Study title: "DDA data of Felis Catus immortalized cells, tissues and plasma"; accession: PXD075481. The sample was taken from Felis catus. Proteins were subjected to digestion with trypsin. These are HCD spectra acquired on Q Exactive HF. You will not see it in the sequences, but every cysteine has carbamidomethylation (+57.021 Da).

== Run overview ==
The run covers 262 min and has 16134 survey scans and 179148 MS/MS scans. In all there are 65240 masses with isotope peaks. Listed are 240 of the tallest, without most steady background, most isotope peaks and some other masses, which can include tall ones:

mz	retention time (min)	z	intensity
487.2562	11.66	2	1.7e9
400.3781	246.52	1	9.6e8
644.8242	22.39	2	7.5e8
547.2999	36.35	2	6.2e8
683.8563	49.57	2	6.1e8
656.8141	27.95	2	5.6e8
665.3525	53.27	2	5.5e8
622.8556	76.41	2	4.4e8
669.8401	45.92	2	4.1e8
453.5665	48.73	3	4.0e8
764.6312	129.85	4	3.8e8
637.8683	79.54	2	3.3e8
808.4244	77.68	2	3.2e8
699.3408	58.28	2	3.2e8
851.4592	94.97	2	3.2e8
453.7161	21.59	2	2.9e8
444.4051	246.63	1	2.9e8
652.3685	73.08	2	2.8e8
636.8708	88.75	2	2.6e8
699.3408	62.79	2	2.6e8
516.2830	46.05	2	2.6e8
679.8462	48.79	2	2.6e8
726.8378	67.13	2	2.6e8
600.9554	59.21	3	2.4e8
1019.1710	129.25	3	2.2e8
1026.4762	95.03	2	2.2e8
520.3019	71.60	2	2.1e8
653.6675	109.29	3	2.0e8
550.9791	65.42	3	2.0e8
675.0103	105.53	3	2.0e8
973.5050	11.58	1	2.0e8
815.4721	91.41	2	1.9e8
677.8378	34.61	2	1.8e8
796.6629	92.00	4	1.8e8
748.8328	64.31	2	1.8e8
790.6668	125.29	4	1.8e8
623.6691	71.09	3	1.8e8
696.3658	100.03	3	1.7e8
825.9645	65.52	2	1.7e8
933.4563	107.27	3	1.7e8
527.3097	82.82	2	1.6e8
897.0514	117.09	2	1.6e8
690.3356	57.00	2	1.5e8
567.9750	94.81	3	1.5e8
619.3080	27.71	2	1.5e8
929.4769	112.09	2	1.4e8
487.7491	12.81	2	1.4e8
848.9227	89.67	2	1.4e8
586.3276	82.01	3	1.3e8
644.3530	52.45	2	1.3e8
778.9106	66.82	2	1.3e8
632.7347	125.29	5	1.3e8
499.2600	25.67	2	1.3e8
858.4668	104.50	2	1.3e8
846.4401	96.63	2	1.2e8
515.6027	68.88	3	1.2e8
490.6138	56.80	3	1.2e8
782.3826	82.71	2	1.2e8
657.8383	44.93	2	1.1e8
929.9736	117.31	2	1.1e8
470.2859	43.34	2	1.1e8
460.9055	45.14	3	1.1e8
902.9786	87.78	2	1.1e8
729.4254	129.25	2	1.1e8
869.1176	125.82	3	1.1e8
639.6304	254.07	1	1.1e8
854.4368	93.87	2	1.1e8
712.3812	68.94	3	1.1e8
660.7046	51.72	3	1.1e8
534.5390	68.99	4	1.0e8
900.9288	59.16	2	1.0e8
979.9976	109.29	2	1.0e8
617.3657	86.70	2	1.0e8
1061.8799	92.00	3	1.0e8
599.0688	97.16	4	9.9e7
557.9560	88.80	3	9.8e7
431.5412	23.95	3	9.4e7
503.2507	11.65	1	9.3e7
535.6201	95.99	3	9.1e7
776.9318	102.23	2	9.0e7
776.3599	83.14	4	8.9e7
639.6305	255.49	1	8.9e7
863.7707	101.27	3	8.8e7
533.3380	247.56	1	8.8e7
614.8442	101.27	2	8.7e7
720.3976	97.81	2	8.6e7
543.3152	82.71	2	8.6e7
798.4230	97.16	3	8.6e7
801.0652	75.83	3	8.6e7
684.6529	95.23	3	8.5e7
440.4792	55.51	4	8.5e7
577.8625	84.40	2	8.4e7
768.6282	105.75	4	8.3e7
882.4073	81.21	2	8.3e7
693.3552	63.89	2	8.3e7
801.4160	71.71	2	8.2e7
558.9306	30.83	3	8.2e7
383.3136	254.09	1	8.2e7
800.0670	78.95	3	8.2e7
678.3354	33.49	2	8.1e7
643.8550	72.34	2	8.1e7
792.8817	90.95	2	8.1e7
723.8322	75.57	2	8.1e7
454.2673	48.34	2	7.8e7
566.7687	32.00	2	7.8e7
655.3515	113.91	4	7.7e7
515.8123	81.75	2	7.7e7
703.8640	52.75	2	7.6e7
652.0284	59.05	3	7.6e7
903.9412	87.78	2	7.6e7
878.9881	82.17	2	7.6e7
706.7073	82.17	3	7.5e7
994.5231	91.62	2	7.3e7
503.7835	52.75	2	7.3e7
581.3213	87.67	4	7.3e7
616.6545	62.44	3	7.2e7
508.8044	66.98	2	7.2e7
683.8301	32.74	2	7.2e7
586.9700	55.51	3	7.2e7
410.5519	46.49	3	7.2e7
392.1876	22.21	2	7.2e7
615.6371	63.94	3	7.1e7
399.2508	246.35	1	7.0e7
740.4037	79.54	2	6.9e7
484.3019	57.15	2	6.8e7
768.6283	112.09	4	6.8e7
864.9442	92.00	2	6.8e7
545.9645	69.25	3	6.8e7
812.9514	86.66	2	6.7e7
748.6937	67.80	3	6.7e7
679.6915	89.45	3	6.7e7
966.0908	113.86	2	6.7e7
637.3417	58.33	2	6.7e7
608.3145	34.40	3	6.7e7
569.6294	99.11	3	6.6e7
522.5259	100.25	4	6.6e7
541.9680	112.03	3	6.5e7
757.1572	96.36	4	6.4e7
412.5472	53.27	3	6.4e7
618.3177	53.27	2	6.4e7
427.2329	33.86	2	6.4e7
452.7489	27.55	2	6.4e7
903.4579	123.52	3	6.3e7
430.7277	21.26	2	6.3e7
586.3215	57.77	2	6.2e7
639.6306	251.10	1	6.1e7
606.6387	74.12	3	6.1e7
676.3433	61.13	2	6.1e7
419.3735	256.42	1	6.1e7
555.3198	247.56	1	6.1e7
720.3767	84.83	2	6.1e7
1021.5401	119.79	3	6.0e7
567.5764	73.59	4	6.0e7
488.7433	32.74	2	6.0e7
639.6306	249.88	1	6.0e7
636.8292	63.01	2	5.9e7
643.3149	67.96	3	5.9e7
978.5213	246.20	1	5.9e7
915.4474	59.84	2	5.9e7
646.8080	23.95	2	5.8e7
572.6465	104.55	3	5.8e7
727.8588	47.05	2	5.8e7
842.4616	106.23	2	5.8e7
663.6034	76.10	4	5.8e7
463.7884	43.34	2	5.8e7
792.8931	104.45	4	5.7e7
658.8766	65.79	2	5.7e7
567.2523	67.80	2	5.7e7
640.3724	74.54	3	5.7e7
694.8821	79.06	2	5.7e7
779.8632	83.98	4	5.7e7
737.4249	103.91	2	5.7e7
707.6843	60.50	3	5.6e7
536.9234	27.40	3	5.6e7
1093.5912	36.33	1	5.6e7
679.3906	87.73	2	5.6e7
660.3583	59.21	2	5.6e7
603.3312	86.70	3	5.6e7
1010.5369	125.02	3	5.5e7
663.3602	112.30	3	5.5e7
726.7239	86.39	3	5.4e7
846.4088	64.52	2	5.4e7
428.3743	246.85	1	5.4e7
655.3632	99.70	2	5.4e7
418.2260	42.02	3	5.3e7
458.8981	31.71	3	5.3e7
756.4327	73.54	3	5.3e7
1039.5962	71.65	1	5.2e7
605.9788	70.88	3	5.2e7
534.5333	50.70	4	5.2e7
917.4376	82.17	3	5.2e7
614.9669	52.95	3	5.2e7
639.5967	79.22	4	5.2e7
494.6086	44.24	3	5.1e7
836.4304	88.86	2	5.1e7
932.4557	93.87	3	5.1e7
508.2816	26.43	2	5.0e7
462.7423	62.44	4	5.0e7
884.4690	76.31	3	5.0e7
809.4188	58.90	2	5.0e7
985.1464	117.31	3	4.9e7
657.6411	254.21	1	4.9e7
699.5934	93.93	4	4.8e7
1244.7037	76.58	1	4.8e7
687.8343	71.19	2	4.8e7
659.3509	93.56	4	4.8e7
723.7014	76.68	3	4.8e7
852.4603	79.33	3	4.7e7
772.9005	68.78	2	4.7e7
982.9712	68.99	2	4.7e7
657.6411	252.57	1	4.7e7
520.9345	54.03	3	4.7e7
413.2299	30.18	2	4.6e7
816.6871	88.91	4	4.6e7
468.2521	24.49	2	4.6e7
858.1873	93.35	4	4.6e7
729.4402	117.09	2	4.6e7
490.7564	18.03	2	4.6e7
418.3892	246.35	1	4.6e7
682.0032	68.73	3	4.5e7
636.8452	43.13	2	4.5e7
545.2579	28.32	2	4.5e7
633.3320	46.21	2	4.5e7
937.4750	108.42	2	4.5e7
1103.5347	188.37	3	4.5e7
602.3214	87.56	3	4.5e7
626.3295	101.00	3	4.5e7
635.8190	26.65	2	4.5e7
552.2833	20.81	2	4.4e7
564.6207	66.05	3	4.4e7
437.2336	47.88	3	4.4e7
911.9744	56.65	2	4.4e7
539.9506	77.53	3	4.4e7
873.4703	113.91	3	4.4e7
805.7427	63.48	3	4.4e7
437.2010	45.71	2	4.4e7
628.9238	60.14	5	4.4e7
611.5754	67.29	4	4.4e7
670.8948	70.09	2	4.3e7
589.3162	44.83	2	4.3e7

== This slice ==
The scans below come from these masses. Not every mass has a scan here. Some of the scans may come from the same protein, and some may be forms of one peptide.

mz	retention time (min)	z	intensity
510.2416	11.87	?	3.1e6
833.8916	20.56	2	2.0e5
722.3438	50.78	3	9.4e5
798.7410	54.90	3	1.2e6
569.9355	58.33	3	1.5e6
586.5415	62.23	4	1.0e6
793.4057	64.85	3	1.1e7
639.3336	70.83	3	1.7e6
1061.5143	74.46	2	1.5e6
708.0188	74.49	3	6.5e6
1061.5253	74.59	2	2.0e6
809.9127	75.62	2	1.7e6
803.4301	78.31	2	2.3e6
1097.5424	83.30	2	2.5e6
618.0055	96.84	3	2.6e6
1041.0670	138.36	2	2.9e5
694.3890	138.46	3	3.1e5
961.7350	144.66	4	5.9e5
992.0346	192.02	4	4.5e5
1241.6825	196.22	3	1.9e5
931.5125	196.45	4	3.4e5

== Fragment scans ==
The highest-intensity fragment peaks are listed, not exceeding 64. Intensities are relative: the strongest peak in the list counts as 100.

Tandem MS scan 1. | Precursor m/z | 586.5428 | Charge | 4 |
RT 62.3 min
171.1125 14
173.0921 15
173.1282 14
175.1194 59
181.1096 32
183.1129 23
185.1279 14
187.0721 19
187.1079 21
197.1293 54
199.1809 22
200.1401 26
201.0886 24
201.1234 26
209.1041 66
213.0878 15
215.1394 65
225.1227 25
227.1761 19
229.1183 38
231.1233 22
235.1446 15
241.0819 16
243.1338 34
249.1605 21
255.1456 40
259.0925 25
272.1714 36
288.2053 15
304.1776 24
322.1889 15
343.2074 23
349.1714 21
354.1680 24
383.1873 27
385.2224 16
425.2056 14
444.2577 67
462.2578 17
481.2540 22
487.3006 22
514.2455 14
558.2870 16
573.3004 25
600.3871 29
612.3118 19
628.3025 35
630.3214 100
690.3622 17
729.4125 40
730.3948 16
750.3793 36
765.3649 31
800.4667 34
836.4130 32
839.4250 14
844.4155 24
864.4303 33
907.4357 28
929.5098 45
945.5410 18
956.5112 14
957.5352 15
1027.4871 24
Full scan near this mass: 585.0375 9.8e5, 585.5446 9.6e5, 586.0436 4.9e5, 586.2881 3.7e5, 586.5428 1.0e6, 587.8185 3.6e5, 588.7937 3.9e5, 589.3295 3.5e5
Putative IDs:
#1 KHPDADSLYVEEIDVGETAPR picked at isotope +2 99%
Ions assigned: 175.1194 is y1, 255.1456 is y2-NH3, 272.1714 is y2, 343.2074 is y3, 444.2577 is y4, 514.2455 is b9^2+, 573.3004 is y5, 612.3118 is y6-H2O, 628.3025 is b11^2+, 630.3214 is y6, 839.4250 is y15^2+, 844.4155 is y8, 864.4303 is b8, 1027.4871 is b9

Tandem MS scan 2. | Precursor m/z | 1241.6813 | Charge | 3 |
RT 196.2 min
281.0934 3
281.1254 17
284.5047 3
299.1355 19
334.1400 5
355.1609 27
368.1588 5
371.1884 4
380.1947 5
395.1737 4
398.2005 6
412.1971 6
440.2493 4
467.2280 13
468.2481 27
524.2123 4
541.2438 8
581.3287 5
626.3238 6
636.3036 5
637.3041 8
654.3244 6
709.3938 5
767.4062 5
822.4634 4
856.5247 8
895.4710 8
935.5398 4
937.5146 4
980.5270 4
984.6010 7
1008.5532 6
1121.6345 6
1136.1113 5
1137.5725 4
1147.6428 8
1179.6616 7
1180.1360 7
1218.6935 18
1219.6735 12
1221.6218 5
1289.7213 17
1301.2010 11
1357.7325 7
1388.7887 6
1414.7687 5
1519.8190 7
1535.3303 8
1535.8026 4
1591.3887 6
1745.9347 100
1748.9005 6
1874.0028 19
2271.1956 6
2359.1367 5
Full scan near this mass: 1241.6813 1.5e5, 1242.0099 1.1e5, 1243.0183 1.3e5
Putative IDs:
#1 WPQELLQLLGSVSPNSVKPEMVAAYQGVLVELAR picked at isotope +1 99%
Ions assigned: 281.1254 is internal-SPN-H2O, 299.1355 is internal-SPN, 355.1609 is internal-PQE, 395.1737 is b3-NH3, 398.2005 is internal-VSPN, 412.1971 is b3, 468.2481 is internal-PQEL, 524.2123 is b4-NH3, 541.2438 is b4, 581.3287 is internal-PQELL, 636.3036 is b5-H2O, 637.3041 is b5-NH3, 654.3244 is b5, 767.4062 is b6, 856.5247 is y8, 895.4710 is b7, 937.5146 is y17^2+, 980.5270 is b18-NH3^2+, 1008.5532 is b8, 1121.6345 is b9, 1136.1113 is y21^2+, 1147.6428 is y10, 1218.6935 is y11, 1289.7213 is y12, 1301.2010 is y25^2+, 1357.7325 is y26^2+, 1388.7887 is y13, 1519.8190 is y14, 1591.3887 is y30^2+, 1745.9347 is y16, 1874.0028 is y17, 2271.1956 is y21

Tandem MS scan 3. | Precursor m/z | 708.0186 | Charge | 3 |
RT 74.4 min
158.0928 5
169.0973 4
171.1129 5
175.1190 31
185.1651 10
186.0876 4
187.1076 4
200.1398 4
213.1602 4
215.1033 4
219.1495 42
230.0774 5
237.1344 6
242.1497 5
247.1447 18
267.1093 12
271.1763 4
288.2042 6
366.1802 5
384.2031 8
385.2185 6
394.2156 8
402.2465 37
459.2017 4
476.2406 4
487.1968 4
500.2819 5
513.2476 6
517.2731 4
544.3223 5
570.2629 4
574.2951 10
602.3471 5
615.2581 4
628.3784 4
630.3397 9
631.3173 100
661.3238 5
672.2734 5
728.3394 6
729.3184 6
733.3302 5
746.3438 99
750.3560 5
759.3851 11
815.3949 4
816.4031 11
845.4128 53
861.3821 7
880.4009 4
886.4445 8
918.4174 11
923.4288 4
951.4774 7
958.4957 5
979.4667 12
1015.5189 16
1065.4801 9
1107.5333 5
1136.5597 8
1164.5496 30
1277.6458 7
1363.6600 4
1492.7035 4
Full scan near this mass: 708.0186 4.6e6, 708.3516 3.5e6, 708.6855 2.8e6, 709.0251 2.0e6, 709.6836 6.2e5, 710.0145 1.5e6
Putative IDs:
#1 VFFVHEGYQGLVDGGDNIR 99%
Ions assigned: 158.0928 is y1-NH3, 171.1129 is internal-GL, 175.1190 is y1, 185.1651 is internal-LV-CO, 186.0876 is internal-QG, 187.1076 is internal-VD-CO, 213.1602 is internal-LV, 215.1033 is internal-VD, 219.1495 is a2, 230.0774 is internal-DN, 237.1344 is internal-VH, 247.1447 is b2, 267.1093 is internal-HE, 271.1763 is y2-NH3, 288.2042 is y2, 366.1802 is internal-VHE, 384.2031 is internal-FVH, 385.2185 is y3-NH3, 394.2156 is b3, 402.2465 is y3, 487.1968 is internal-HEGY, 513.2476 is internal-FVHE, 517.2731 is y4, 574.2951 is y5, 602.3471 is a5, 630.3397 is b5, 631.3173 is y6, 728.3394 is y7-H2O, 729.3184 is y7-NH3, 746.3438 is y7, 759.3851 is b6, 816.4031 is b7, 845.4128 is y8, 951.4774 is a8, 958.4957 is y9, 979.4667 is b8, 1015.5189 is y10, 1107.5333 is b9, 1136.5597 is a10, 1164.5496 is b10, 1363.6600 is y13, 1492.7035 is y14

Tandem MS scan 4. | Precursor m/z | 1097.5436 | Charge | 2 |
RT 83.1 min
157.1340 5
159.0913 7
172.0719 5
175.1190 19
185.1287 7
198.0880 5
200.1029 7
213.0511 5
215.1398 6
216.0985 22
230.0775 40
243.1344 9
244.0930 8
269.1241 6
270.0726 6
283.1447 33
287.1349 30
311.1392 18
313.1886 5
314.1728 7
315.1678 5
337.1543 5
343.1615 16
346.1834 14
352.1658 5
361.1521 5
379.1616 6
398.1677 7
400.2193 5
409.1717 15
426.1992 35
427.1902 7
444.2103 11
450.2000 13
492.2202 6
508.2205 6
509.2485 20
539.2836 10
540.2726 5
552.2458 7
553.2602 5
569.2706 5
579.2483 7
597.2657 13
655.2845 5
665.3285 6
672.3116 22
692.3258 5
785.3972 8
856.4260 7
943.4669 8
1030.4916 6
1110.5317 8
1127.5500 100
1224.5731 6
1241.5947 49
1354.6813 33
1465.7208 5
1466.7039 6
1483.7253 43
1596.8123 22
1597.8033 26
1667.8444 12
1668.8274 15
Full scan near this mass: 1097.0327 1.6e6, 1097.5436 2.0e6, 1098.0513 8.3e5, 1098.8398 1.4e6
Putative IDs:
#1 FYSQAIELNPSSAIYYGNR picked at isotope +1 99%
Ions assigned: 157.1340 is internal-AI-CO, 172.0719 is internal-GN, 175.1190 is y1, 185.1287 is internal-AI, 198.0880 is internal-SQ-H2O, 200.1029 is internal-QA, 215.1398 is internal-IE-CO, 216.0985 is internal-SQ, 243.1344 is internal-IE, 269.1241 is internal-SQA-H2O, 283.1447 is a2, 287.1349 is internal-SQA, 311.1392 is b2, 313.1886 is internal-QAI, 314.1728 is internal-AIE, 343.1615 is internal-PSSA, 346.1834 is y3, 361.1521 is internal-YSQ-H2O, 379.1616 is internal-YSQ, 398.1677 is b3, 400.2193 is internal-SQAI, 450.2000 is internal-YSQA, 492.2202 is y4-NH3, 508.2205 is b4-H2O, 509.2485 is y4, 569.2706 is a5, 597.2657 is b5, 655.2845 is y5-NH3, 672.3116 is y5, 785.3972 is y6, 856.4260 is y7, 943.4669 is y8, 1030.4916 is y9, 1110.5317 is y10-NH3, 1127.5500 is y10, 1224.5731 is y11-NH3, 1241.5947 is y11, 1354.6813 is y12, 1465.7208 is y13-H2O, 1466.7039 is y13-NH3, 1483.7253 is y13, 1596.8123 is y14, 1597.8033 is y14 M+1, 1667.8444 is y15

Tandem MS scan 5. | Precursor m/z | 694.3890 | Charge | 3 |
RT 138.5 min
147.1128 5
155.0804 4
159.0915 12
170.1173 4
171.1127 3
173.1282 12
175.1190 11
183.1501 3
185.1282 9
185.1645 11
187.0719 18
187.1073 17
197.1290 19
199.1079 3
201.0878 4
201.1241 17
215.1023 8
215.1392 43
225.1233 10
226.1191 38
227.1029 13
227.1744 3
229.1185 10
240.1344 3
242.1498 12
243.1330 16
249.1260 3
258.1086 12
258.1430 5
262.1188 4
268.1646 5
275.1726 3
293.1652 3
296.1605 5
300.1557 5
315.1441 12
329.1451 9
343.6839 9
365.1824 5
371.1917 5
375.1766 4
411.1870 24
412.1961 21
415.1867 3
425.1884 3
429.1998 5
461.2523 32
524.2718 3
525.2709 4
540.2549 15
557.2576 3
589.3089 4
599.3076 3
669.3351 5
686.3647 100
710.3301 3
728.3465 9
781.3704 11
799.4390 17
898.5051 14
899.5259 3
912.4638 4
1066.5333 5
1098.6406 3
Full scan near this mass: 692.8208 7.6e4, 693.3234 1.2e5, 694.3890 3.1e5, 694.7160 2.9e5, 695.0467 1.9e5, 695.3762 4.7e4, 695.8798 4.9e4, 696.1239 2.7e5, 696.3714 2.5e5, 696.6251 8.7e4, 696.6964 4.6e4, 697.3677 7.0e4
Putative IDs:
#1 EIADLGEALATVVIPQWQK 99%
Ions assigned: 147.1128 is y1, 159.0915 is imm W, 171.1127 is internal-LG, 173.1282 is internal-TV-CO, 185.1282 is internal-IA, 187.0719 is internal-AD, 201.0878 is internal-EA, 201.1241 is internal-TV, 215.1392 is a2, 225.1233 is b2-H2O, 226.1191 is internal-PQ, 229.1185 is internal-DL, 243.1330 is b2, 258.1086 is internal-GEA, 258.1430 is y2-NH3, 275.1726 is y2, 296.1605 is b3-H2O, 300.1557 is internal-IAD, 315.1441 is internal-QW, 343.6839 is y5^2+, 371.1917 is internal-LGEA, 411.1870 is b4-H2O, 412.1961 is internal-PQW, 429.1998 is b4, 461.2523 is y3, 524.2718 is b5-H2O, 540.2549 is internal-PQWQ, 589.3089 is y4, 599.3076 is b6, 669.3351 is y5-NH3, 686.3647 is y5, 710.3301 is b7-H2O, 728.3465 is b7, 781.3704 is b8-H2O, 799.4390 is y6, 898.5051 is y7, 912.4638 is b9, 1066.5333 is b11-H2O, 1098.6406 is y9

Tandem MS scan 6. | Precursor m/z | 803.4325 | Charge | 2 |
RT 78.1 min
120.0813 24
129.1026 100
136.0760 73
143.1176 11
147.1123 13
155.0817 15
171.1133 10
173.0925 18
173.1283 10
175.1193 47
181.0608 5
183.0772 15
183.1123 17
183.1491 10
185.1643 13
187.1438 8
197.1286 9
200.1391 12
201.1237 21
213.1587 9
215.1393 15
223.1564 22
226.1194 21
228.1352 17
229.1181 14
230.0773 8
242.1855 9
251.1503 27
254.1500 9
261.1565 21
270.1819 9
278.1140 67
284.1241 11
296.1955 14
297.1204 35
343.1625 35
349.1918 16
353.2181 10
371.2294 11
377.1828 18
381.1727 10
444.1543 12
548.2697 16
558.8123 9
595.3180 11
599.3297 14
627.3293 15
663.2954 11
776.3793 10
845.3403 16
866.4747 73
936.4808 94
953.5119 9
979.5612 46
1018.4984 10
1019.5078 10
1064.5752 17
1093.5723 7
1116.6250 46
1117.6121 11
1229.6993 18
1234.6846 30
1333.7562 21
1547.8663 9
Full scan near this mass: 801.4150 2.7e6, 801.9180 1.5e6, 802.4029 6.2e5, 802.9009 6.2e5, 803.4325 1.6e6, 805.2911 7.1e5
Putative IDs:
#1 GGYVLHIGTIYGSLR 99%
Ions assigned: 136.0760 is imm Y, 175.1193 is y1, 278.1140 is b3, 377.1828 is b4, 558.8123 is y10^2+, 595.3180 is y5, 599.3297 is a6, 627.3293 is b6, 866.4747 is y8, 979.5612 is y9, 1116.6250 is y10, 1229.6993 is y11
Further peaks fit a co-eluting peptide: LDNLMLELDGTENK [z=2] - 147.1123 is y1, 229.1181 is b2, 261.1565 is y2, 343.1625 is b3, 548.2697 is y5, 663.2954 is y6, 776.3793 is y7

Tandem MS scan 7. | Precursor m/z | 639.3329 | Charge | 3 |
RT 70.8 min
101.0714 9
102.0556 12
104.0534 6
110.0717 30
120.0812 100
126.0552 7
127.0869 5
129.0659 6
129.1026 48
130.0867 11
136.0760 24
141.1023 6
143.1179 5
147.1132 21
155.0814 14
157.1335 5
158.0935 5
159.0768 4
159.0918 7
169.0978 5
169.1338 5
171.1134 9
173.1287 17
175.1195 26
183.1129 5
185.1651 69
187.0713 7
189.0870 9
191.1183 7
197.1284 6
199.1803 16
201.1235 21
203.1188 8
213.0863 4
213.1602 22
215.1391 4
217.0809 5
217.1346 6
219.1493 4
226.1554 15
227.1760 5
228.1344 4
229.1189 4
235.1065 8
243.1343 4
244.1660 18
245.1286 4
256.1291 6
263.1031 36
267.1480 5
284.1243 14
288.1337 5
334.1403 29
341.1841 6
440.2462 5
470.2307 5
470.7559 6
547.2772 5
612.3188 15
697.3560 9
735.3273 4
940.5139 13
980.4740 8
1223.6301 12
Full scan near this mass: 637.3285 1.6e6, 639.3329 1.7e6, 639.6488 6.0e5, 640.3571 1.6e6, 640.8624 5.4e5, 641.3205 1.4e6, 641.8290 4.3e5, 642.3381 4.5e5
Putative IDs:
#1 IVFDAFPGEPDKELNPK 90%
Ions assigned: 102.0556 is imm E, 120.0812 is imm F, 129.1026 is y1-H2O, 130.0867 is y1-NH3, 147.1132 is y1, 185.1651 is a2, 213.1602 is b2, 226.1554 is y2-H2O, 244.1660 is y2, 284.1243 is internal-PGE, 334.1403 is internal-FDA, 341.1841 is y3-NH3, 470.7559 is y8^2+, 612.3188 is y11^2+, 697.3560 is internal-PDKELN, 940.5139 is y8, 1223.6301 is y11

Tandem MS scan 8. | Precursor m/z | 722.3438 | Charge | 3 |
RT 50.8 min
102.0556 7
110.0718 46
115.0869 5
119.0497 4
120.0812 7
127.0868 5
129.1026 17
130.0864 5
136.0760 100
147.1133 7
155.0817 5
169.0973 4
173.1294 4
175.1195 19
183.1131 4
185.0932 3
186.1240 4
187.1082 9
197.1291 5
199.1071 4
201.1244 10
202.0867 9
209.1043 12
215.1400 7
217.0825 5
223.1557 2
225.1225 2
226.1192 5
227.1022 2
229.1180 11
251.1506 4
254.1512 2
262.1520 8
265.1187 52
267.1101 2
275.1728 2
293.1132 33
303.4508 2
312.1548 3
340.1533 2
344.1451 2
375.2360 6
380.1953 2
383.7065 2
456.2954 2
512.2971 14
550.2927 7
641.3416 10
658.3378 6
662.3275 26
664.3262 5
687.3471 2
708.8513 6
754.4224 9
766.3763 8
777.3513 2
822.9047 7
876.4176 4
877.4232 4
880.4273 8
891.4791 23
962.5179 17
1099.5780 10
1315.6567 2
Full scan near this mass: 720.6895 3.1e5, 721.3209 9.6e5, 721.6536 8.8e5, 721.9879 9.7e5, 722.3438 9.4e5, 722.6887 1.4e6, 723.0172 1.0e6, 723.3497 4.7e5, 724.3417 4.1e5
Putative IDs:
#1 YEIDLDTSEHAHLEHISR 99%
Ions assigned: 102.0556 is imm E, 110.0718 is imm H, 136.0760 is imm Y, 173.1294 is internal-IS-CO, 175.1195 is y1, 183.1131 is internal-IS-H2O, 201.1244 is internal-IS, 209.1043 is internal-HA, 217.0825 is internal-DT, 223.1557 is internal-HL-CO, 229.1180 is internal-ID, 251.1506 is internal-HL, 262.1520 is y2, 265.1187 is a2, 267.1101 is internal-EH, 293.1132 is b2, 344.1451 is internal-DLD, 375.2360 is y3, 380.1953 is internal-HLE, 512.2971 is y4, 550.2927 is y9^2+, 641.3416 is y5, 658.3378 is y11^2+, 708.8513 is y12^2+, 754.4224 is y6, 766.3763 is y13^2+, 822.9047 is y14^2+, 880.4273 is y15^2+, 891.4791 is y7, 962.5179 is y8, 1099.5780 is y9, 1315.6567 is y11

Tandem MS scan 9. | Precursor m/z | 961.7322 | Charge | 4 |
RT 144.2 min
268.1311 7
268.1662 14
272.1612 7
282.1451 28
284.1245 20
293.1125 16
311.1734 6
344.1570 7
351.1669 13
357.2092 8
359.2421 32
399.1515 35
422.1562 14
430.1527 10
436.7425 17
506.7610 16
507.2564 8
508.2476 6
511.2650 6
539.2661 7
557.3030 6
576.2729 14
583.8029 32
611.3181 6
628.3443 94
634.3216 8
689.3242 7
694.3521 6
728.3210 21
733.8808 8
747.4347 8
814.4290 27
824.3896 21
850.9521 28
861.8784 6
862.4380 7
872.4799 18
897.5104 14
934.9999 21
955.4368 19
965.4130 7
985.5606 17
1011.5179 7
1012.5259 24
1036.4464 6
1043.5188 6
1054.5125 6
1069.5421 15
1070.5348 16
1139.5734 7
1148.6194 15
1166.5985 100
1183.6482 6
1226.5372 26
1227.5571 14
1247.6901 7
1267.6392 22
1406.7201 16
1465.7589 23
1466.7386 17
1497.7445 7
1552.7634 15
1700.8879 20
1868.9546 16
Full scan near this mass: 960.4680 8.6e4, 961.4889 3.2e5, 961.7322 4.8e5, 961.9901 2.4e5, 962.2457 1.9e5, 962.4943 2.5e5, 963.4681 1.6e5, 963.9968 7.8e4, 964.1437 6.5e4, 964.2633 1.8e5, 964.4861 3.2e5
Putative IDs:
#1 TLYEEAEEANDLSQQVATLAISPTTPGPTWPGDALR picked at isotope +2 45%
#2 TLYEEAEEAN[Deamidated]DLSQQVATLAISPTTPGPTWPGDALR picked at isotope +1 25%
#3 TLYEEAEEANDLSQQ[Deamidated]VATLAISPTTPGPTWPGDALR picked at isotope +1 5%
#4 TLYEEAEEANDLSQ[Deamidated]QVATLAISPTTPGPTWPGDALR picked at isotope +1 5%
A deamidated peptide is hard to tell from a heavier isotope of the unmodified one.
Ions assigned, taking the likeliest candidate: 272.1612 is internal-VAT, 293.1125 is internal-YE, 344.1570 is internal-SQQ, 359.2421 is y3, 422.1562 is internal-YEE, 506.7610 is y9^2+, 539.2661 is internal-PGPTW, 583.8029 is y11^2+, 611.3181 is y6-NH3, 628.3443 is y6, 634.3216 is y12^2+, 689.3242 is b6-H2O, 814.4290 is y7, 965.4130 is b8, 1012.5259 is y9, 1036.4464 is b9, 1069.5421 is y10, 1166.5985 is y11, 1267.6392 is y12, 1465.7589 is y14, 1552.7634 is y15

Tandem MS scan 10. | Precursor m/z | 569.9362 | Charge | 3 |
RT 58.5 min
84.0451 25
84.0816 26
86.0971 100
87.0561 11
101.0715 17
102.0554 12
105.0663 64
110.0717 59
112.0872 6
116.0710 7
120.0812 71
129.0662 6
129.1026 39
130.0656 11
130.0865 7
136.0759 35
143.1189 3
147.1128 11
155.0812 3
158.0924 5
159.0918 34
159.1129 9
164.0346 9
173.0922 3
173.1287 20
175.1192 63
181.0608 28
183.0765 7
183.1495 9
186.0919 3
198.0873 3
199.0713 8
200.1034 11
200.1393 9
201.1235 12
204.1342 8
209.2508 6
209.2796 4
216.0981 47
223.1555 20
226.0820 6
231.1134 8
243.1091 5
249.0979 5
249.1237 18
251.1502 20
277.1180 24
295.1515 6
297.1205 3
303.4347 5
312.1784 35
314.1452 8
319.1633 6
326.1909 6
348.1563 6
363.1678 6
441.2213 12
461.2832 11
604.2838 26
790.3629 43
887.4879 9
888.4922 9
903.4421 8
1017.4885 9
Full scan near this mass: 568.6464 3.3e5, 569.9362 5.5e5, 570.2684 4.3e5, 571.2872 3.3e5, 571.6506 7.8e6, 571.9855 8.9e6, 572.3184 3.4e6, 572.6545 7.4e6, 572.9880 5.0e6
Putative IDs:
#1 SQFEAQNIWYEHR 99%
Ions assigned: 84.0451 is imm E-H2O, 86.0971 is imm L/I, 87.0561 is imm N, 101.0715 is imm Q, 102.0554 is imm E, 110.0717 is imm H, 112.0872 is imm R-NH3, 120.0812 is imm F, 136.0759 is imm Y, 158.0924 is y1-NH3, 159.0918 is imm W, 175.1192 is y1, 198.0873 is b2-H2O, 199.0713 is b2-NH3, 200.1034 is internal-AQ, 216.0981 is b2, 243.1091 is internal-QN, 249.1237 is internal-FE-CO, 277.1180 is internal-FE, 295.1515 is y2-NH3, 312.1784 is y2, 314.1452 is internal-AQN, 348.1563 is internal-FEA, 363.1678 is b3, 441.2213 is y3, 604.2838 is y4, 790.3629 is y5, 903.4421 is y6, 1017.4885 is y7

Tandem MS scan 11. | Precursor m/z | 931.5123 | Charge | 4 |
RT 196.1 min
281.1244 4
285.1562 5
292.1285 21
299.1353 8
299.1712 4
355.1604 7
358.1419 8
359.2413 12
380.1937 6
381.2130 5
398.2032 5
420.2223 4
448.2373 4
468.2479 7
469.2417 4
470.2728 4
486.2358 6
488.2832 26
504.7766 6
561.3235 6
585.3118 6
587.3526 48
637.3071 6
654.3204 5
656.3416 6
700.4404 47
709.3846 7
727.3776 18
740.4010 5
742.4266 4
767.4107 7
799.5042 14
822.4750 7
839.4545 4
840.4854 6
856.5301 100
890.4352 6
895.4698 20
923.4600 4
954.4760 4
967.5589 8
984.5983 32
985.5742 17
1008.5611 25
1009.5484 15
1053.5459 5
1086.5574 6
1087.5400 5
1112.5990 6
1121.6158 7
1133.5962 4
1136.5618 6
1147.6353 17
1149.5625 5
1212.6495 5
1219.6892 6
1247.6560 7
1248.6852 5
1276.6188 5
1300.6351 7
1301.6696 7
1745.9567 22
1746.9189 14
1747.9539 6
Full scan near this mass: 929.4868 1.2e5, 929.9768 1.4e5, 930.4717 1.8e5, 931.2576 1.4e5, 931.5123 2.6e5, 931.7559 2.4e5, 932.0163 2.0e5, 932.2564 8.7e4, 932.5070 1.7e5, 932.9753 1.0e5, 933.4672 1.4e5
Putative IDs:
#1 WPQELLQLLGSVSPNSVKPEMVAAYQGVLVELAR picked at isotope +1 65%
#2 WPQELLQLLGSVSPN[Deamidated]SVKPEMVAAYQGVLVELAR 15%
#3 WPQELLQLLGSVSPNSVKPEMVAAYQ[Deamidated]GVLVELAR 10%
A deamidated peptide is hard to tell from a heavier isotope of the unmodified one.
Ions assigned, taking the likeliest candidate: 281.1244 is internal-SPN-H2O, 285.1562 is internal-QGV, 292.1285 is internal-YQ, 299.1353 is internal-SPN, 355.1604 is internal-PQE, 358.1419 is internal-PEM, 359.2413 is y3, 398.2032 is internal-VSPN, 468.2479 is internal-PQEL, 470.2728 is y4-H2O, 486.2358 is internal-KPEM, 488.2832 is y4, 587.3526 is y5, 637.3071 is b5-NH3, 654.3204 is b5, 700.4404 is y6, 709.3846 is internal-PQELLQ, 767.4107 is b6, 799.5042 is y7, 856.5301 is y8, 895.4698 is b7, 967.5589 is y9-NH3, 984.5983 is y9, 1008.5611 is b8, 1121.6158 is b9, 1147.6353 is y10, 1247.6560 is b11-H2O, 1248.6852 is b11-NH3, 1745.9567 is y16

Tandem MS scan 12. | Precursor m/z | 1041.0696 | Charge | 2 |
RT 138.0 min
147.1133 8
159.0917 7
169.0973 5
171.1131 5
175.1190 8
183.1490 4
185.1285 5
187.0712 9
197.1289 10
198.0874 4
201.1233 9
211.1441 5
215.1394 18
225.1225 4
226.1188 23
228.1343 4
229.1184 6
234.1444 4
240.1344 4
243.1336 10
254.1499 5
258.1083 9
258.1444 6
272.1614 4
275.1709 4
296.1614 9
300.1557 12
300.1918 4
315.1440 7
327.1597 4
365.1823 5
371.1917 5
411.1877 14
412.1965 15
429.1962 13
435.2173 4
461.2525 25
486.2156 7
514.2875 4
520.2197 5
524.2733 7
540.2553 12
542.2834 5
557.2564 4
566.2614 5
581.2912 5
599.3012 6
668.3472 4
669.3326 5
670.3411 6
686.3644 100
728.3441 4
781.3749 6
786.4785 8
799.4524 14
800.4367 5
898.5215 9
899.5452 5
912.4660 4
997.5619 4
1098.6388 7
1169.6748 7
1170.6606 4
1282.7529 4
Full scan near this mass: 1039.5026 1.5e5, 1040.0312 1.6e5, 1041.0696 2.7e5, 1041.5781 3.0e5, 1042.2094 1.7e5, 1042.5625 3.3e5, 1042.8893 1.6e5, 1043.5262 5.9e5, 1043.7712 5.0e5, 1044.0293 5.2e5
Same neutral mass as scan 5, in a different charge state and at about the same time. Recurring here: that scan's b9, y1, y2, y3, y5, y6, y7 and y9.
Putative IDs:
#1 EIADLGEALATVVIPQWQK 99%
Ions assigned: 147.1133 is y1, 159.0917 is imm W, 171.1131 is internal-LG, 183.1490 is internal-IP-CO, 185.1285 is internal-IA, 187.0712 is internal-AD, 201.1233 is internal-TV, 211.1441 is internal-IP, 215.1394 is a2, 225.1225 is b2-H2O, 226.1188 is internal-PQ, 229.1184 is internal-DL, 243.1336 is b2, 254.1499 is internal-ATV-H2O, 258.1083 is internal-GEA, 258.1444 is y2-NH3, 272.1614 is internal-ATV, 275.1709 is y2, 296.1614 is b3-H2O, 300.1557 is internal-IAD, 300.1918 is internal-TVV, 315.1440 is internal-QW, 371.1917 is internal-LGEA, 411.1877 is b4-H2O, 412.1965 is internal-PQW, 429.1962 is b4, 461.2525 is y3, 514.2875 is a5, 524.2733 is b5-H2O, 540.2553 is internal-PQWQ, 542.2834 is b5, 581.2912 is b6-H2O, 599.3012 is b6, 669.3326 is y5-NH3, 686.3644 is y5, 728.3441 is b7, 781.3749 is b8-H2O, 799.4524 is y6, 898.5215 is y7, 912.4660 is b9, 1098.6388 is y9, 1169.6748 is y10, 1282.7529 is y11

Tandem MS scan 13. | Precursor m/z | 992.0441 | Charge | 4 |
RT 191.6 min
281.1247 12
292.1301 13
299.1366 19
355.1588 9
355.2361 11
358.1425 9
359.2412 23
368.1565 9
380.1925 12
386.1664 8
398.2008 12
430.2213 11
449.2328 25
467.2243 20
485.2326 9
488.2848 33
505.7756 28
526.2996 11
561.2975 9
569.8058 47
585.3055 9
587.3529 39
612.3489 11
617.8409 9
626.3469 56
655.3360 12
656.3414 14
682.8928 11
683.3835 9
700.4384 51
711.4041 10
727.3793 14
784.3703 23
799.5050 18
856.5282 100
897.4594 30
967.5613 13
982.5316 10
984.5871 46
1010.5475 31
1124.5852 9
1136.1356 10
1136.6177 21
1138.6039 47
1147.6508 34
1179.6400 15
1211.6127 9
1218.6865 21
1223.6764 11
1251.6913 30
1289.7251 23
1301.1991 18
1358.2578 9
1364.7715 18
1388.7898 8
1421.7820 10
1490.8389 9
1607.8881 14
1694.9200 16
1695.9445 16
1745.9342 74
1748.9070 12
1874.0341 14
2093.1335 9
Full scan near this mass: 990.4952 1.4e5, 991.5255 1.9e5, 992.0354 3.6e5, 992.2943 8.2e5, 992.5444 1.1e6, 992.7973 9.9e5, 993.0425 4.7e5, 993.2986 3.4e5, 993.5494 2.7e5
Putative IDs:
#1 SRWPQELLQLLGSVSPNSVKPEMVAAYQGVLVELAR 99%
Ions assigned: 281.1247 is internal-SPN-H2O, 292.1301 is internal-YQ, 299.1366 is internal-SPN, 355.2361 is internal-LLQ, 358.1425 is internal-PEM, 359.2412 is y3, 386.1664 is internal-SPNS, 430.2213 is b3, 449.2328 is b7^2+, 488.2848 is y4, 505.7756 is b8^2+, 526.2996 is internal-PNSVK, 561.2975 is b9-NH3^2+, 569.8058 is b9^2+, 587.3529 is y5, 617.8409 is b10-NH3^2+, 626.3469 is b10^2+, 655.3360 is b5, 682.8928 is b11^2+, 700.4384 is y6, 711.4041 is b12^2+, 784.3703 is b6, 799.5050 is y7, 856.5282 is y8, 897.4594 is b7, 967.5613 is y9-NH3, 984.5871 is y9, 1010.5475 is b8, 1138.6039 is b9, 1147.6508 is y10, 1179.6400 is y22^2+, 1218.6865 is y11, 1251.6913 is b10, 1289.7251 is y12, 1301.1991 is y25^2+, 1364.7715 is b11, 1388.7898 is y13, 1421.7820 is b12, 1607.8881 is b14, 1694.9200 is b15, 1745.9342 is y16, 1874.0341 is y17

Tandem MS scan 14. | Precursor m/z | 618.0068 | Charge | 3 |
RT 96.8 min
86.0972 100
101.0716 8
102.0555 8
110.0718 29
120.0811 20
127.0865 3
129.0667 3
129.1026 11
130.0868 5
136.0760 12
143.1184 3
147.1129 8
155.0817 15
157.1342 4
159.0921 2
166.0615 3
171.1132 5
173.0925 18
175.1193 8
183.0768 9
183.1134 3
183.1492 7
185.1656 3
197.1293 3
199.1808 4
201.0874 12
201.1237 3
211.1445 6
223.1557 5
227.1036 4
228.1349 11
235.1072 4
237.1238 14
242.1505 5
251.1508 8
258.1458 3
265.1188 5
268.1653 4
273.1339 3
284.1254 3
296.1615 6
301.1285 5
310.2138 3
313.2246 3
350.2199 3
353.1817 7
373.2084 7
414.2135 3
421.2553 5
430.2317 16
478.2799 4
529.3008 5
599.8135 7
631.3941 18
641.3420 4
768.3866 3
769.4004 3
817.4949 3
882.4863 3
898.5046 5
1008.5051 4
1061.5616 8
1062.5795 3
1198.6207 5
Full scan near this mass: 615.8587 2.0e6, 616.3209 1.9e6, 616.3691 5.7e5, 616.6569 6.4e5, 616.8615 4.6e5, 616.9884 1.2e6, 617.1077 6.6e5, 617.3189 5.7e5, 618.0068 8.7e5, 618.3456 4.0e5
Putative IDs:
#1 EAIGAVIHYLQQVGPEK 99%
Ions assigned: 86.0972 is imm L/I, 101.0716 is imm Q, 102.0555 is a1, 110.0718 is imm H, 127.0865 is internal-GP-CO, 129.0667 is internal-GA, 129.1026 is y1-H2O, 130.0868 is y1-NH3, 136.0760 is imm Y, 143.1184 is internal-IG-CO, 147.1129 is y1, 155.0817 is internal-GP, 171.1132 is internal-IG, 173.0925 is a2, 183.0768 is b2-H2O, 201.0874 is b2, 223.1557 is internal-IH-CO, 227.1036 is internal-PE, 228.1349 is internal-QV, 242.1505 is internal-LQ, 251.1508 is internal-IH, 258.1458 is y2-H2O, 273.1339 is internal-HY-CO, 284.1254 is internal-GPE, 296.1615 is b3-H2O, 301.1285 is internal-HY, 350.2199 is internal-VIH, 353.1817 is b4-H2O, 373.2084 is y3, 414.2135 is internal-IHY, 421.2553 is internal-AVIH, 430.2317 is y4, 529.3008 is y5, 599.8135 is y10^2+, 768.3866 is y7-NH3, 898.5046 is y8, 1061.5616 is y9, 1198.6207 is y10

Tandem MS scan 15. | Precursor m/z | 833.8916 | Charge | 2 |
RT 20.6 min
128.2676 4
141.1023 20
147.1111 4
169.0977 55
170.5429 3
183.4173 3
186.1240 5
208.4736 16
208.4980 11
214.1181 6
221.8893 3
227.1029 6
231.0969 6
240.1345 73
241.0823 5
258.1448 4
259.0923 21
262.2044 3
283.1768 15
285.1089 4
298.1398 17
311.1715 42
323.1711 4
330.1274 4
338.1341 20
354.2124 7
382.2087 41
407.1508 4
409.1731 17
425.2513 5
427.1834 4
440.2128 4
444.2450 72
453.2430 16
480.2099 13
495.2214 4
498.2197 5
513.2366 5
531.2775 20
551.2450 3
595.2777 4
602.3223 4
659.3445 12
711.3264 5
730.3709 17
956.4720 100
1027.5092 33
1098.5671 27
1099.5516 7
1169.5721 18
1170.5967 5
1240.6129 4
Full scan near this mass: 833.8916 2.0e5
Putative IDs:
#1 EEPAAAAAPEAGASPAEK 99%
Ions assigned: 141.1023 is internal-PA-CO, 147.1111 is y1, 169.0977 is internal-PA, 214.1181 is internal-AAA, 227.1029 is internal-EP, 231.0969 is a2, 240.1345 is internal-PAA, 241.0823 is b2-H2O, 258.1448 is y2-H2O, 259.0923 is b2, 298.1398 is internal-EPA, 311.1715 is internal-PAAA, 338.1341 is b3-H2O, 382.2087 is internal-PAAAA, 409.1731 is b4-H2O, 427.1834 is b4, 444.2450 is y4, 453.2430 is internal-PAAAAA, 480.2099 is b5-H2O, 498.2197 is b5, 531.2775 is y5, 551.2450 is b6-H2O, 602.3223 is y6, 659.3445 is y7, 711.3264 is b8, 730.3709 is y8, 956.4720 is y10, 1027.5092 is y11, 1169.5721 is y13, 1240.6129 is y14

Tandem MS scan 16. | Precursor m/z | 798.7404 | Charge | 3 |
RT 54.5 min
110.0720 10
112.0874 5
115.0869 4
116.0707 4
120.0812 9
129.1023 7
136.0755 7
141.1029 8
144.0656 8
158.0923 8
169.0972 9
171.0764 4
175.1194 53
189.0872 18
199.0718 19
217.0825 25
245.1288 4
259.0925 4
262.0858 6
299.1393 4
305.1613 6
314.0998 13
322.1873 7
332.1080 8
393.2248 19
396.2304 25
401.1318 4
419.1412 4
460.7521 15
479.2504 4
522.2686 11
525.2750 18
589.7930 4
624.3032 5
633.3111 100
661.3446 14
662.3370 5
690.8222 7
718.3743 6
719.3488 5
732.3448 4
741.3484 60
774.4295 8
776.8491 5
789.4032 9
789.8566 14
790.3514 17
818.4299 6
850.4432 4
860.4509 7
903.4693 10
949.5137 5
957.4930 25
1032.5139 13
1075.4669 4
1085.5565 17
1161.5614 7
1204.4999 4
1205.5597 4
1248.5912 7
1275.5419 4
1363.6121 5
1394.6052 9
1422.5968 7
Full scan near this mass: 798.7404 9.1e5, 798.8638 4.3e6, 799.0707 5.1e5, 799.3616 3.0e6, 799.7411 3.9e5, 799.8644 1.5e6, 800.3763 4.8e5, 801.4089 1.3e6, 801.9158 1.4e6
Putative IDs:
#1 GPSSIHTVAVM[Oxidation]NVGAPAAGMNAAVR 90%
Ions assigned: 110.0720 is imm H, 112.0874 is imm R-NH3, 158.0923 is y1-NH3, 175.1194 is y1, 479.2504 is y10^2+, 522.2686 is internal-PSSIH, 661.3446 is y6, 718.3743 is y7, 789.4032 is y8, 850.4432 is b9, 860.4509 is y9, 949.5137 is b10, 957.4930 is y10, 1085.5565 is y12

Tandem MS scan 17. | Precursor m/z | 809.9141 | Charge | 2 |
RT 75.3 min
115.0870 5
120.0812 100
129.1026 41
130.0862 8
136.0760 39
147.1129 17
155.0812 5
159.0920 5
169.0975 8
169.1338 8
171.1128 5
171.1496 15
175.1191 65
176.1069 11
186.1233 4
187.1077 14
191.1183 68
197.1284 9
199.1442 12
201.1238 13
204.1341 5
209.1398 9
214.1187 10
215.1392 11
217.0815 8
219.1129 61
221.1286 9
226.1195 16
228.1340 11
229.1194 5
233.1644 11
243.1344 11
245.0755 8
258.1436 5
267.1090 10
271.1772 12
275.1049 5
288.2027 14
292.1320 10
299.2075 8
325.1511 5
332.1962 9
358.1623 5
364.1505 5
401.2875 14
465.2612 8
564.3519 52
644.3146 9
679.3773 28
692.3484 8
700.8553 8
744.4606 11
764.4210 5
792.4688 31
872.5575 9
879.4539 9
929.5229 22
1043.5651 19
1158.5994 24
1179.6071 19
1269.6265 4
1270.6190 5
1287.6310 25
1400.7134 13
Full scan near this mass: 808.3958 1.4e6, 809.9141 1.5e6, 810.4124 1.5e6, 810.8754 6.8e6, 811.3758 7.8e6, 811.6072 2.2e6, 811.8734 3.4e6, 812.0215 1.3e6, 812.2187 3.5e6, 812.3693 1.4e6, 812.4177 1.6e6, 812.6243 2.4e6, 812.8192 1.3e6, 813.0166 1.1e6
Putative IDs:
#1 AFLEDNHLDYIIR 99%
Ions assigned: 120.0812 is imm F, 136.0760 is imm Y, 175.1191 is y1, 191.1183 is a2, 201.1238 is internal-LD-CO, 215.1392 is internal-LE-CO, 217.0815 is internal-ED-CO, 219.1129 is b2, 229.1194 is internal-LD, 243.1344 is internal-LE, 245.0755 is internal-ED, 271.1772 is y2-NH3, 288.2027 is y2, 332.1962 is b3, 358.1623 is internal-LED, 401.2875 is y3, 465.2612 is y7^2+, 564.3519 is y4, 644.3146 is y10^2+, 679.3773 is y5, 692.3484 is y11-NH3^2+, 700.8553 is y11^2+, 792.4688 is y6, 929.5229 is y7, 1043.5651 is y8, 1158.5994 is y9, 1269.6265 is y10-H2O, 1270.6190 is y10-NH3, 1287.6310 is y10, 1400.7134 is y11

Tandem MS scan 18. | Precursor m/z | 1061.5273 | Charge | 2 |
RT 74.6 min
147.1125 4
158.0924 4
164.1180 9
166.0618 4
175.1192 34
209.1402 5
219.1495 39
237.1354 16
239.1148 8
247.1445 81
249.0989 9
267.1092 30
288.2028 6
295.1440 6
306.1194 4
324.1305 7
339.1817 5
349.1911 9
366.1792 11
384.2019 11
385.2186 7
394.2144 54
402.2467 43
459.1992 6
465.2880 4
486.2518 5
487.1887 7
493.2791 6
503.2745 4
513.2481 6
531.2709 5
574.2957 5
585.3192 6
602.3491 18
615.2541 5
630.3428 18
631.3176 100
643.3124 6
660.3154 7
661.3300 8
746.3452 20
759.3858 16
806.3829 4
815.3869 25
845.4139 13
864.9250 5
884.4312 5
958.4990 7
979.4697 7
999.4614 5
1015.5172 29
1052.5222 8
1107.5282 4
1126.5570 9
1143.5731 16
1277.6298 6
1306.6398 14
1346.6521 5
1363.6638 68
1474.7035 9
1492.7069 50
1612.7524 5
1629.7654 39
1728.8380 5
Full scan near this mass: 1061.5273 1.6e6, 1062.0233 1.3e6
Same neutral mass as scan 3, at another charge and at about the same time. Recurring here: scan 3's y5, y6, y7, y8, y9, y10, y13 and y14.
Putative IDs:
#1 VFFVHEGYQGLVDGGDNIR 99%
Ions assigned: 158.0924 is y1-NH3, 175.1192 is y1, 209.1402 is internal-VH-CO, 219.1495 is a2, 237.1354 is internal-VH, 239.1148 is internal-HE-CO, 247.1445 is b2, 249.0989 is internal-HE-H2O, 267.1092 is internal-HE, 288.2028 is y2, 295.1440 is internal-FF, 306.1194 is internal-HEG-H2O, 324.1305 is internal-HEG, 366.1792 is internal-VHE, 384.2019 is internal-FVH, 385.2186 is y3-NH3, 394.2144 is b3, 402.2467 is y3, 465.2880 is a4, 493.2791 is b4, 513.2481 is internal-FVHE, 531.2709 is internal-FFVH, 574.2957 is y5, 602.3491 is a5, 630.3428 is b5, 631.3176 is y6, 746.3452 is y7, 759.3858 is b6, 806.3829 is y15-H2O^2+, 815.3869 is y15^2+, 845.4139 is y8, 864.9250 is y16^2+, 958.4990 is y9, 979.4697 is b8, 1015.5172 is y10, 1052.5222 is parent-H2O^2+, 1107.5282 is b9, 1126.5570 is y11-NH3, 1143.5731 is y11, 1277.6298 is b11, 1306.6398 is y12, 1363.6638 is y13, 1474.7035 is b13-NH3, 1492.7069 is y14, 1612.7524 is y15-NH3, 1629.7654 is y15, 1728.8380 is y16

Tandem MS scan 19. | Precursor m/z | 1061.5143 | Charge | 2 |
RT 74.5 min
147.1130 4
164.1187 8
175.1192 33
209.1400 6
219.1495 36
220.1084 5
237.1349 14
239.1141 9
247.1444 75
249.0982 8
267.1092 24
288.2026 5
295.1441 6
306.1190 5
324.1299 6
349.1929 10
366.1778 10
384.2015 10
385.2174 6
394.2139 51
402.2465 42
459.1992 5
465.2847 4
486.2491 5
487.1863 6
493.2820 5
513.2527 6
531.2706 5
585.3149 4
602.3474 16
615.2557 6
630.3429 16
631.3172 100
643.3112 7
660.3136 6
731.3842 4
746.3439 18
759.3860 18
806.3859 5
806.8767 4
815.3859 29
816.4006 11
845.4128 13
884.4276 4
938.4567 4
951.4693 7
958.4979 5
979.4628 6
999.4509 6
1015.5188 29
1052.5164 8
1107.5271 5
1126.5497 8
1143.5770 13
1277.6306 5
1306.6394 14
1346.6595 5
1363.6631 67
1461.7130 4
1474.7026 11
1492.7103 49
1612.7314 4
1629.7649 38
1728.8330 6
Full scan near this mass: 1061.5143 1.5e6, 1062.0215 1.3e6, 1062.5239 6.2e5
Same neutral mass as scan 3, at another charge and at about the same time. The peaks in common include that scan's y3, y6, y7, y8, y9, y10, y13 and y14.
Putative IDs:
#1 VFFVHEGYQGLVDGGDNIR 99%
Ions assigned: 175.1192 is y1, 209.1400 is internal-VH-CO, 219.1495 is a2, 237.1349 is internal-VH, 239.1141 is internal-HE-CO, 247.1444 is b2, 249.0982 is internal-HE-H2O, 267.1092 is internal-HE, 288.2026 is y2, 295.1441 is internal-FF, 306.1190 is internal-HEG-H2O, 324.1299 is internal-HEG, 366.1778 is internal-VHE, 384.2015 is internal-FVH, 385.2174 is y3-NH3, 394.2139 is b3, 402.2465 is y3, 465.2847 is a4, 493.2820 is b4, 531.2706 is internal-FFVH, 602.3474 is a5, 630.3429 is b5, 631.3172 is y6, 731.3842 is a6, 746.3439 is y7, 759.3860 is b6, 806.3859 is y15-H2O^2+, 806.8767 is y15-NH3^2+, 815.3859 is y15^2+, 816.4006 is b7, 845.4128 is y8, 938.4567 is y17^2+, 951.4693 is a8, 958.4979 is y9, 979.4628 is b8, 1015.5188 is y10, 1052.5164 is parent-H2O^2+, 1107.5271 is b9, 1126.5497 is y11-NH3, 1143.5770 is y11, 1277.6306 is b11, 1306.6394 is y12, 1363.6631 is y13, 1474.7026 is b13-NH3, 1492.7103 is y14, 1612.7314 is y15-NH3, 1629.7649 is y15, 1728.8330 is y16

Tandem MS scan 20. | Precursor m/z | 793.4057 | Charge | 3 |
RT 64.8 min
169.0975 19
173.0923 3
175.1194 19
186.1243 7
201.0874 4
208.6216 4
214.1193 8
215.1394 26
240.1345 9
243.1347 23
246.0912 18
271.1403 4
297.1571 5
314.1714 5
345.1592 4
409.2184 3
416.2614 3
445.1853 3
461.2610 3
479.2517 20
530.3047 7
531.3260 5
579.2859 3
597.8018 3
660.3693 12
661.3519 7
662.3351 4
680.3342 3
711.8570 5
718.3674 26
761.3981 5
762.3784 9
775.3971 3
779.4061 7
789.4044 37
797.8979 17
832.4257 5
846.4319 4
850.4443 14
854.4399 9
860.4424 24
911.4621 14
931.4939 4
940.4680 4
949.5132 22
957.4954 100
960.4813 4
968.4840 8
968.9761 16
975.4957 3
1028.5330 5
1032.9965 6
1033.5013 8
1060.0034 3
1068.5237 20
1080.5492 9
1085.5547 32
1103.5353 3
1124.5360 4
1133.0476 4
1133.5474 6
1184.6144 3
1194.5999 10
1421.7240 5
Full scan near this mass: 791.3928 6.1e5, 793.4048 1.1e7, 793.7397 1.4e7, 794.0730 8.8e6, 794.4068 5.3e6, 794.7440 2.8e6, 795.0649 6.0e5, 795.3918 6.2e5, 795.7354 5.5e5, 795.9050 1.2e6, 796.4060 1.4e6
Relative to scan 16, this peptide measures about 16.00 Da lighter. The peaks in common include that scan's y1, y6, y7, y8, y9, y10, y10^2+ and y12.
Putative IDs:
#1 GPSSIHTVAVMNVGAPAAGMNAAVR 99%
Ions assigned: 169.0975 is internal-AP, 175.1194 is y1, 214.1193 is a3, 240.1345 is internal-APA, 246.0912 is internal-MN, 271.1403 is internal-NVG, 297.1571 is internal-GAPA, 345.1592 is internal-VMN, 409.2184 is internal-HTVA, 416.2614 is y4, 479.2517 is y10^2+, 530.3047 is y5, 579.2859 is b6, 597.8018 is b12^2+, 661.3519 is y6, 680.3342 is b7, 718.3674 is y7, 761.3981 is b8-H2O, 779.4061 is b8, 789.4044 is y8, 832.4257 is b9-H2O, 850.4443 is b9, 860.4424 is y9, 931.4939 is b10-H2O, 940.4680 is y10-NH3, 949.5132 is b10, 957.4954 is y10, 960.4813 is y20-NH3^2+, 1028.5330 is y11, 1068.5237 is y12-NH3, 1080.5492 is b11, 1085.5547 is y12, 1184.6144 is y13, 1194.5999 is b12, 1421.7240 is b15

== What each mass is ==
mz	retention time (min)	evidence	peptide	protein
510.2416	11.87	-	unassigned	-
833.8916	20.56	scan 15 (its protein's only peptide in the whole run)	EEPAAAAAPEAGASPAEK	MARCKS (rests on one peptide)
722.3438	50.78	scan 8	YEIDLDTSEHAHLEHISR	PFKM
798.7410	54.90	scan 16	GPSSIHTVAVM[Oxidation]NVGAPAAGMNAAVR	PFKM
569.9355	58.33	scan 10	SQFEAQNIWYEHR	IDH1
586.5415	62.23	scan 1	KHPDADSLYVEEIDVGETAPR picked at isotope +2	AIMP1
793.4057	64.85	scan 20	GPSSIHTVAVMNVGAPAAGMNAAVR	PFKM
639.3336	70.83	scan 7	IVFDAFPGEPDKELNPK	AIMP1
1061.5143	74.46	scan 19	VFFVHEGYQGLVDGGDNIR	PFKM
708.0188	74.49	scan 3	VFFVHEGYQGLVDGGDNIR	PFKM
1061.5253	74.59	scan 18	VFFVHEGYQGLVDGGDNIR	PFKM
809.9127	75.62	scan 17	AFLEDNHLDYIIR	PPP5C
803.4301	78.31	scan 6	GGYVLHIGTIYGSLR	AARS1
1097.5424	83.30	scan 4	FYSQAIELNPSSAIYYGNR picked at isotope +1	PPP5C
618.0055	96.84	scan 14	EAIGAVIHYLQQVGPEK	NCDN
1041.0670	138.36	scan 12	EIADLGEALATVVIPQWQK	AARS1
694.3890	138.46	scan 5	EIADLGEALATVVIPQWQK	AARS1
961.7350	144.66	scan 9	TLYEEAEEANDLSQQVATLAISPTTPGPTWPGDALR picked at isotope +2 (uncertain)	NCDN
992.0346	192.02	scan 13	SRWPQELLQLLGSVSPNSVKPEMVAAYQGVLVELAR	NCDN
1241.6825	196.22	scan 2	WPQELLQLLGSVSPNSVKPEMVAAYQGVLVELAR picked at isotope +1	NCDN
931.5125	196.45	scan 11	WPQELLQLLGSVSPNSVKPEMVAAYQGVLVELAR picked at isotope +1 (uncertain)	NCDN

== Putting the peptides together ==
- Scans 1 and 7: 2 peptides of tRNA-binding domain-containing protein (AIMP1, A0ABI7ZJ97). These scans cover residues 173-193 and 257-273 of its 318 residues.
- Scans 2, 9, 11, 13 and 14: 4 peptides of Neurochondrin (NCDN, A0ABI7ZLK5). These scans cover residues 417-433, 474-509 and 708-743 of its 776 residues.
- Scans 3, 8, 16, 18, 19 and 20: 3 peptides of ATP-dependent 6-phosphofructokinase (PFKM, A0ABI8AH60). These scans cover residues 125-143, 475-499 and 834-851 of its 859 residues.
- Scans 4 and 17: 2 peptides of Serine/threonine-protein phosphatase (PPP5C, A0ABI8A694). These scans cover residues 124-142 and 487-499 of its 589 residues.
- Scans 5, 6 and 12: 2 peptides of Alanine--tRNA ligase (AARS1, A0ABI7WAV0). These scans cover residues 570-584 and 803-821 of its 977 residues.